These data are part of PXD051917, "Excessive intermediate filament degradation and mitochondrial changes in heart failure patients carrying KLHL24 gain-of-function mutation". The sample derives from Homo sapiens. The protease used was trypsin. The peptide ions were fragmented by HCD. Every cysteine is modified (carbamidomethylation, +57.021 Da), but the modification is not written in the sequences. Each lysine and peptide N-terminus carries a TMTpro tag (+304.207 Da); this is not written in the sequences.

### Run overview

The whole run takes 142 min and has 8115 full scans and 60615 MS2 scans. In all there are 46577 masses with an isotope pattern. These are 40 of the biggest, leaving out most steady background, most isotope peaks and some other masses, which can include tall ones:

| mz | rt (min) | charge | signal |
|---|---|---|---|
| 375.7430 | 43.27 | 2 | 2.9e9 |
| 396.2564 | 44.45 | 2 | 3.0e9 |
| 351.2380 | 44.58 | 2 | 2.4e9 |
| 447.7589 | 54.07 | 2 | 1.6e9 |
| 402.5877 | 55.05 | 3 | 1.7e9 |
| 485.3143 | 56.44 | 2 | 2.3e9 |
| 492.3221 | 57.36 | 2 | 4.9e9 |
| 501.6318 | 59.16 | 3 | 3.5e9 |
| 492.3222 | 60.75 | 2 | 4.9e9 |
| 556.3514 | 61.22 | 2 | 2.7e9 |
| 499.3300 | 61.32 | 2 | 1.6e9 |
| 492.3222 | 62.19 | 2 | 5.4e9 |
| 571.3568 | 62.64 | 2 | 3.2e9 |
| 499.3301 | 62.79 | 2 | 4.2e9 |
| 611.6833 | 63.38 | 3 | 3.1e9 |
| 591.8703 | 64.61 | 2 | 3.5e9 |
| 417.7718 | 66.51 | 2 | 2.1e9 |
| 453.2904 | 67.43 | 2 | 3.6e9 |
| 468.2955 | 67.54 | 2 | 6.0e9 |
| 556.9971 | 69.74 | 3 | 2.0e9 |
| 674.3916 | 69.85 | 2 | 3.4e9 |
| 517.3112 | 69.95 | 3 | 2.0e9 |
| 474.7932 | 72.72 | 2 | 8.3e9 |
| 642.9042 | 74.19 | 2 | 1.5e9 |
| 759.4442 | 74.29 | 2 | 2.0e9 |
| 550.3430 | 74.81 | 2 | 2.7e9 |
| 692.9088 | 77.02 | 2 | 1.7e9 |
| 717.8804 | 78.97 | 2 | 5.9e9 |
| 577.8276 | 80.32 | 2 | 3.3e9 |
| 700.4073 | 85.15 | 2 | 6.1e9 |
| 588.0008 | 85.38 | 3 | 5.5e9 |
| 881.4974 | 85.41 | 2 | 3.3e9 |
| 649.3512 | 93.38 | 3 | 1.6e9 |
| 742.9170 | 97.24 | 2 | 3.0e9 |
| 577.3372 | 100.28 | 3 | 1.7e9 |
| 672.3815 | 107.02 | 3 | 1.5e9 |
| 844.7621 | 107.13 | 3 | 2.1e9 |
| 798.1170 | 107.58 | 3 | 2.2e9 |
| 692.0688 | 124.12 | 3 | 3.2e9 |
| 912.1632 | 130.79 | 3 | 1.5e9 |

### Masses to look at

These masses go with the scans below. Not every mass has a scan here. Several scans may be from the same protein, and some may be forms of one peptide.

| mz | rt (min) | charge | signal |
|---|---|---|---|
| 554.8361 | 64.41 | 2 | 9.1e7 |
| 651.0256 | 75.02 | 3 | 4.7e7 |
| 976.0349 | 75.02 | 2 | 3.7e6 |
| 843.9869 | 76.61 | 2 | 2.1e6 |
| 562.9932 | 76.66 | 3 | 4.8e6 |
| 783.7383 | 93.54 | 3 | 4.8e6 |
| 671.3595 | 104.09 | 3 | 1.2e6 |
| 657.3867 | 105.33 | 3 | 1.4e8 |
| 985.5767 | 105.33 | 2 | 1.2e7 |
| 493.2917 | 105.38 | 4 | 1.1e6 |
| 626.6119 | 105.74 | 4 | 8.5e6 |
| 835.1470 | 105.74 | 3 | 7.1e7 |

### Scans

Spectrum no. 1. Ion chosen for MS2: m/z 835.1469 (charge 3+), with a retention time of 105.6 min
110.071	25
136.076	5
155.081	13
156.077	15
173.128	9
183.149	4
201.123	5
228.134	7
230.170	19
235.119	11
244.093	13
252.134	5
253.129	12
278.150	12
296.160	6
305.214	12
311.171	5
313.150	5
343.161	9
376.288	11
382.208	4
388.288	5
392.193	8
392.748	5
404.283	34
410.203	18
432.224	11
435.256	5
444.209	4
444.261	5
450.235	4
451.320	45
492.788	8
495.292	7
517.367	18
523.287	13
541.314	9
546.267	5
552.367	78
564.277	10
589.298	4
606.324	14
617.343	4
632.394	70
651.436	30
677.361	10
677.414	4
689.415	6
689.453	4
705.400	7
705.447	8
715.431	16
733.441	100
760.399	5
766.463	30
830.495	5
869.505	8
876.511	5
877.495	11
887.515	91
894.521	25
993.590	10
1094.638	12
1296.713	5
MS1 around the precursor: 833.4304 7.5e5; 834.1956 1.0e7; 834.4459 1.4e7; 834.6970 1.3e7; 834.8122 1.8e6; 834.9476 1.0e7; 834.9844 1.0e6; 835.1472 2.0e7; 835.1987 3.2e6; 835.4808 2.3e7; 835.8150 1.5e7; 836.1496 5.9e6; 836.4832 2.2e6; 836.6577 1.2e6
Call: VLDTPGPPTNITVQDVTK
Estimated confidence: 0.99
From: Titin (TTN, Q8WZ42)
Matched peaks: int PG at 155.08, int TV-CO at 173.13, int TV at 201.12, int NI at 228.13, int QD at 244.09, int PGP at 252.13, int PPT-H2O at 278.15, int PPT at 296.16, cleaved tag at 305.21, int PTN at 313.15, int VQD at 343.16, a1 at 376.29, b1 at 404.28, int PPTN at 410.20, int TVQD at 444.21, int PGPPT at 450.24, y1 at 451.32, b2 at 517.37, int PPTNI at 523.29, y2 at 552.37, int PGPPTN at 564.28, b3 at 632.39, y3 at 651.44, a4 at 705.45, b4-H2O at 715.43, b4 at 733.44, y4 at 766.46, b5 at 830.50, b6-H2O at 869.51, y5-H2O at 876.51, y5-NH3 at 877.50, b6 at 887.52, y5 at 894.52, y6 at 993.59, y7 at 1094.64, b10 at 1296.71

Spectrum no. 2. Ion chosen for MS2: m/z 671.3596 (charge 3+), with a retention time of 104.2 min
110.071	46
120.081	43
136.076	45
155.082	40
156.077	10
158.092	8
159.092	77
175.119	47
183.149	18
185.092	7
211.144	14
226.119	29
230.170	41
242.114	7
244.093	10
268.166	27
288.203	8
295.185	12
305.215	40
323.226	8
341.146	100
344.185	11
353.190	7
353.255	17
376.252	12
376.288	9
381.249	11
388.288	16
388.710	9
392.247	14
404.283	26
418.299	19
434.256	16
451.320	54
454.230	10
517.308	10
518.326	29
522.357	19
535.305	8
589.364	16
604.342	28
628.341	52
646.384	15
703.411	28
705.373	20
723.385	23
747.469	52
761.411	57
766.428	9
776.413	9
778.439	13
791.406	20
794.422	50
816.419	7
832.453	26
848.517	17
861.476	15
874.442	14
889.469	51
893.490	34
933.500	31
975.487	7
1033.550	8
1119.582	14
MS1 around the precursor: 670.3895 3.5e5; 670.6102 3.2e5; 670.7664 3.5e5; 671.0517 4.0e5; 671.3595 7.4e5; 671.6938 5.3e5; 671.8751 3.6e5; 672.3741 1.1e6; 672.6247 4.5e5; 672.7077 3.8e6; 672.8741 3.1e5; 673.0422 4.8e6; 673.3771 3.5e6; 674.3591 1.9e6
Call: ETSTAVWTEVSATVAR
Estimated confidence: 0.99
From: Titin (TTN, Q8WZ42)
Matched peaks: y1-NH3 at 158.09, imm(W) at 159.09, y1 at 175.12, cleaved tag at 305.22, b1 at 434.26, y5 at 517.31, b2 at 535.31, y6 at 604.34, y7 at 703.41, b4-H2O at 705.37, b4 at 723.39, a5 at 766.43, b5-H2O at 776.41, b5 at 794.42, y8 at 832.45, b6 at 893.49, y9 at 933.50, y10 at 1119.58

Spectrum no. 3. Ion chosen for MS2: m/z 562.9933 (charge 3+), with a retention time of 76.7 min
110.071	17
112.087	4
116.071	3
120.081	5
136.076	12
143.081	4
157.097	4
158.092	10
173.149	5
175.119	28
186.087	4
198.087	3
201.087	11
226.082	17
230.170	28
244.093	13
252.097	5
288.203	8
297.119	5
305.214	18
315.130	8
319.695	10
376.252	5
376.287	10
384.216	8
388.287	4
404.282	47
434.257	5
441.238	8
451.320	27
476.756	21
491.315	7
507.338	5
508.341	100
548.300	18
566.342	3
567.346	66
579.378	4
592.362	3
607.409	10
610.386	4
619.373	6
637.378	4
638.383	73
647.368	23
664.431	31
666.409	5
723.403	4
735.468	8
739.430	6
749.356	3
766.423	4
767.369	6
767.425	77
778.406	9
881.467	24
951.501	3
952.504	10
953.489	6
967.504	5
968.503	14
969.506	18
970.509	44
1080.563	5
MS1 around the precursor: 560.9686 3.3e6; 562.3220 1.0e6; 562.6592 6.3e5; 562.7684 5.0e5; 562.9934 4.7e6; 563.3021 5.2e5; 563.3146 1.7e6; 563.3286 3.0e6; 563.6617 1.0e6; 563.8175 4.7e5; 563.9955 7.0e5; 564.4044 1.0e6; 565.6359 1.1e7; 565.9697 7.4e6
Call: VYAENAAGVGK
Estimated confidence: 0.99
From: Titin (TTN, Q8WZ42)
Matched peaks: imm(Y) at 136.08, int AA at 143.08, int GV at 157.10, int NA-CO at 158.09, int NA at 186.09, int AE at 201.09, int EN-H2O at 226.08, int EN at 244.09, int AEN-H2O at 297.12, cleaved tag at 305.21, int AEN at 315.13, a1 at 376.29, b1 at 404.28, y1 at 451.32, y2-NH3 at 491.32, y2 at 508.34, b2 at 567.35, y3 at 607.41, a3 at 610.39, b3 at 638.38, y4 at 664.43, y5 at 735.47, a4 at 739.43, b4 at 767.43, b5 at 881.47, b6 at 952.50, b8 at 1080.56

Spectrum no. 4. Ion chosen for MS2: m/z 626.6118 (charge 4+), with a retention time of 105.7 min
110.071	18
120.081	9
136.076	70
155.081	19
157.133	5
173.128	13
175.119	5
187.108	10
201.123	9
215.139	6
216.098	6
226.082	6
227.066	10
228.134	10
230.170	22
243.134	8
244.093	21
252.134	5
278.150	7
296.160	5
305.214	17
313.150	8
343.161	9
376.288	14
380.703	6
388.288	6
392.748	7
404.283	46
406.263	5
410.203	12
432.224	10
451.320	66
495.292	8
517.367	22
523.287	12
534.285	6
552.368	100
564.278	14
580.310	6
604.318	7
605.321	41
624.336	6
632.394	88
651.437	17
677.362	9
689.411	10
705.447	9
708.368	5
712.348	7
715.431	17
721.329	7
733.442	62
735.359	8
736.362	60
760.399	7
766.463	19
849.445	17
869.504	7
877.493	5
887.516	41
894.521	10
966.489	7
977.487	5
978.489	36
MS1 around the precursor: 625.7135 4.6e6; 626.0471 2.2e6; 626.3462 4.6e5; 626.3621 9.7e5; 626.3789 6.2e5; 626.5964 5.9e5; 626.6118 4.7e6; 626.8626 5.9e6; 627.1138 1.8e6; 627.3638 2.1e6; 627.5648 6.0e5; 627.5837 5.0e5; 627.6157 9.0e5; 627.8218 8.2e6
Same neutral mass as scan 1, at another charge and at about the same time. Shared peaks include scan 1's b3, b4, b6, y1, y2, y3, y4 and y5.
Call: VLDTPGPPTNITVQDVTK
Estimated confidence: 0.99
From: Titin (TTN, Q8WZ42)
Matched peaks: int PG at 155.08, int TV-CO at 173.13, int TV at 201.12, int IT at 215.14, int TN at 216.10, int NI at 228.13, int QD at 244.09, int PGP at 252.13, int PPT-H2O at 278.15, int PPT at 296.16, cleaved tag at 305.21, int PTN at 313.15, int VQD at 343.16, a1 at 376.29, b1 at 404.28, int PPTN at 410.20, y1 at 451.32, b2 at 517.37, int PPTNI at 523.29, y2 at 552.37, int PGPPTN at 564.28, int PPTNIT at 624.34, b3 at 632.39, y3 at 651.44, a4 at 705.45, b4-H2O at 715.43, b4 at 733.44, y4 at 766.46, b6-H2O at 869.50, y5-NH3 at 877.49, b6 at 887.52, y5 at 894.52

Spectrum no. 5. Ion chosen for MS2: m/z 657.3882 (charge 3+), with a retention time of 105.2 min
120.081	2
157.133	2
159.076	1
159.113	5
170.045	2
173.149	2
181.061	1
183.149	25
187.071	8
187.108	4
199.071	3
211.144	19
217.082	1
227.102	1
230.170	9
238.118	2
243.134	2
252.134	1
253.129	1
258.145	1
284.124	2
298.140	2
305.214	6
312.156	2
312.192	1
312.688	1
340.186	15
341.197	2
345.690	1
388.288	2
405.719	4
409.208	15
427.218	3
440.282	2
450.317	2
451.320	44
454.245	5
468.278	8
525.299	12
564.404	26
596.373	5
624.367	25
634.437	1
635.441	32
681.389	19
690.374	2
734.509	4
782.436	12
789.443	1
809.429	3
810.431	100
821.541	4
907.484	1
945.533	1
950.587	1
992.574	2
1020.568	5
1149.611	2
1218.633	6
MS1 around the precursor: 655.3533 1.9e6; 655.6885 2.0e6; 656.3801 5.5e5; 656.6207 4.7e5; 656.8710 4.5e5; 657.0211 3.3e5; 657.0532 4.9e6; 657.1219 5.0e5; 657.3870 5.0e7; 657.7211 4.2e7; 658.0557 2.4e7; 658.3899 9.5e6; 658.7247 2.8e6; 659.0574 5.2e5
Call: YGVGEPLESVAIK
Estimated confidence: 0.99
From: Titin (TTN, Q8WZ42)
Matched peaks: int GE-CO at 159.08, int SV-CO at 159.11, int PL-CO at 183.15, int GE at 187.07, int SV at 187.11, int ES-H2O at 199.07, int PL at 211.14, int ES at 217.08, int EP at 227.10, int LE at 243.13, int SVA at 258.15, int GEP at 284.12, cleaved tag at 305.21, int EPL at 340.19, int PLES at 427.22, a1 at 440.28, y1 at 451.32, b1 at 468.28, b2 at 525.30, y2 at 564.40, a3 at 596.37, b3 at 624.37, y3 at 635.44, b4 at 681.39, y4 at 734.51, a5 at 782.44, b5 at 810.43, y5 at 821.54, b6 at 907.48, y6 at 950.59, a7 at 992.57, b7 at 1020.57, b8 at 1149.61, b9-H2O at 1218.63

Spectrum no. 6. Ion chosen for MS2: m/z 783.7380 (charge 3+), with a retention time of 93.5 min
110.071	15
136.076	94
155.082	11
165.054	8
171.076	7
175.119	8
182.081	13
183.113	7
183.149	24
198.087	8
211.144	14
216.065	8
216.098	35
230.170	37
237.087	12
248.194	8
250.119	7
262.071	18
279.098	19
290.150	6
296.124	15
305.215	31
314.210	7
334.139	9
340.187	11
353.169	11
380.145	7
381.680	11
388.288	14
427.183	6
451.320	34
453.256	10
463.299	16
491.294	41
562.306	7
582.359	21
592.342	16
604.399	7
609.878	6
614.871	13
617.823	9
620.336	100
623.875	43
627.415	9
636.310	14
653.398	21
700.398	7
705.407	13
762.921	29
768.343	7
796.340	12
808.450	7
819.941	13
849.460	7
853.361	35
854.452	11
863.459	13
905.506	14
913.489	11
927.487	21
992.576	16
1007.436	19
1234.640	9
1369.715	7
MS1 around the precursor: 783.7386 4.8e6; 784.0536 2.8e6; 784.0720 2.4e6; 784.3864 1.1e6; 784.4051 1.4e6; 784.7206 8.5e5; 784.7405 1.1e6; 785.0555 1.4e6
Call: WEPPKYDGGSQVTNY
Estimated confidence: 0.99
From: Titin (TTN, Q8WZ42)
Matched peaks: imm(Y) at 136.08, y1 at 182.08, int SQ-H2O at 198.09, int SQ at 216.10, y2-NH3 at 279.10, y2 at 296.12, cleaved tag at 305.22, y3-NH3 at 380.15, a1 at 463.30, b1 at 491.29, a2 at 592.34, b5-H2O^2 at 614.87, b2 at 620.34, b5^2 at 623.88, int PPK at 627.42, b6^2 at 705.41, b7^2 at 762.92, int PKYD at 808.45, b9^2 at 819.94, b10-H2O^2 at 854.45, b10^2 at 863.46, int PPKYD at 905.51, b11^2 at 927.49

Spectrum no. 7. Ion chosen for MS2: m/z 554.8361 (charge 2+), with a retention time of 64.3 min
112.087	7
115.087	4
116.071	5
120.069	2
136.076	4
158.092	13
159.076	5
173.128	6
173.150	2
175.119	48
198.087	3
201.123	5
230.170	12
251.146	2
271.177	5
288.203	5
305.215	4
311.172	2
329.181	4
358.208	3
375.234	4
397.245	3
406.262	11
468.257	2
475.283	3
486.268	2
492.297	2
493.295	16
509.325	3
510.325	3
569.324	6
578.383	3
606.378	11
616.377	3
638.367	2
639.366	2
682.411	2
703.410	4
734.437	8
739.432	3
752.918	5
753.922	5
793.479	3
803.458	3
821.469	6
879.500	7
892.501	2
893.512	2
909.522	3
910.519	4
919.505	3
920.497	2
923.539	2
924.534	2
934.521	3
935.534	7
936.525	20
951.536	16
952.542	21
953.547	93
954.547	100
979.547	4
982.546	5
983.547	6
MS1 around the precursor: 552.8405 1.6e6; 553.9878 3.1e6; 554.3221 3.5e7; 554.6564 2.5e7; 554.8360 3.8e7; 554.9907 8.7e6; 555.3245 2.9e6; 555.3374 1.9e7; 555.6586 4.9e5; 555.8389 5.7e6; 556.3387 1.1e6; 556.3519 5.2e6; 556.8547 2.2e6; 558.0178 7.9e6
Call: TSIQSLR
Estimated confidence: 0.90
Lower-ranked matches: TSLQSIR (confidence 0.05)
From: Titin (TTN, Q8WZ42) (or a close relative)
Matched peaks for the first candidate: imm(R-NH3) at 112.09, y1-NH3 at 158.09, y1 at 175.12, y2-NH3 at 271.18, y2 at 288.20, cleaved tag at 305.22, int SIQ-H2O at 311.17, int SIQ at 329.18, y3-NH3 at 358.21, y3 at 375.23, b1 at 406.26, b2-H2O at 475.28, y4-NH3 at 486.27, b2 at 493.30, a3 at 578.38, b3 at 606.38, y5 at 616.38, y6 at 703.41, b4 at 734.44, b5-H2O at 803.46, b5 at 821.47
Likely also present: TYLGEEGKR [z=3] - b2 at 569.32, b3 at 682.41, b4 at 739.43, y4 at 793.48, y6 at 979.55

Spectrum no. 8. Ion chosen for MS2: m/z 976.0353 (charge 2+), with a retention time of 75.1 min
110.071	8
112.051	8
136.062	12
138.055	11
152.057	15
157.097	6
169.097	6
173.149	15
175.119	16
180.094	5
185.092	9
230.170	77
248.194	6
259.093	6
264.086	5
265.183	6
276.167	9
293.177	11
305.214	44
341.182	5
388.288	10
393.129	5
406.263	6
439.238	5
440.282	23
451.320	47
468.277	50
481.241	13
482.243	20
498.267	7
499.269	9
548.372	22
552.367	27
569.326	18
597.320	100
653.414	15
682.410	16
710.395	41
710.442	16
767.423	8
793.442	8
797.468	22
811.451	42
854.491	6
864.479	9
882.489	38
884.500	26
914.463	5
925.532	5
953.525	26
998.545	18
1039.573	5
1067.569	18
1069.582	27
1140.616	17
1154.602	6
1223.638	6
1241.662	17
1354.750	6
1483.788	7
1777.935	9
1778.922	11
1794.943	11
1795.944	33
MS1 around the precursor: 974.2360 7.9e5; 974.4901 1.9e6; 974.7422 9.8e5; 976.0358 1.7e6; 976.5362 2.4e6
Call: YEITAANSSGTTK
Estimated confidence: 0.99
From: Titin (TTN, Q8WZ42)
Matched peaks: cleaved tag at 305.21, a1 at 440.28, y1 at 451.32, b1 at 468.28, y2 at 552.37, a2 at 569.33, b2 at 597.32, y3 at 653.41, a3 at 682.41, y4 at 710.44, b4-H2O at 793.44, y5 at 797.47, b4 at 811.45, a5 at 854.49, b5-H2O at 864.48, b5 at 882.49, y6 at 884.50, a6 at 925.53, b6 at 953.53, y7 at 998.55, a7 at 1039.57, b7 at 1067.57, y8 at 1069.58, y9 at 1140.62, b8 at 1154.60, y10 at 1241.66, y11 at 1354.75, y12 at 1483.79

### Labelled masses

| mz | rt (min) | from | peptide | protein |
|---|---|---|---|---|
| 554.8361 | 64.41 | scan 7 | TSIQSLR | TTN (or a close relative) |
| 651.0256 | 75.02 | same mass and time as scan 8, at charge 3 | YEITAANSSGTTK | TTN |
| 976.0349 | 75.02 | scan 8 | YEITAANSSGTTK | TTN |
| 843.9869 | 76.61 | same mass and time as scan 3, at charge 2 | VYAENAAGVGK | TTN |
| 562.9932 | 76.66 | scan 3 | VYAENAAGVGK | TTN |
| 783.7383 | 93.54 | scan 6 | WEPPKYDGGSQVTNY | TTN |
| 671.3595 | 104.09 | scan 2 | ETSTAVWTEVSATVAR | TTN |
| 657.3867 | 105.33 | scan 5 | YGVGEPLESVAIK | TTN |
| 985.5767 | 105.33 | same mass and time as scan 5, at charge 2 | YGVGEPLESVAIK | TTN |
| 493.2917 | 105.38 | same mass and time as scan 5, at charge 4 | YGVGEPLESVAIK | TTN |
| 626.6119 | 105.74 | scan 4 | VLDTPGPPTNITVQDVTK | TTN |
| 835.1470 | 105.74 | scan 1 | VLDTPGPPTNITVQDVTK | TTN |

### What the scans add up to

- Scans 1, 2, 3, 4, 5, 6, 7 and 8: 7 peptides of Titin (TTN, Q8WZ42). These scans cover residues 26890-26902, 27059-27065, 27201-27218, 27474-27486, 27518-27532, 27538-27553 and 27671-27681 of its 34350 residues. 1 of the peptides could also come from a close relative.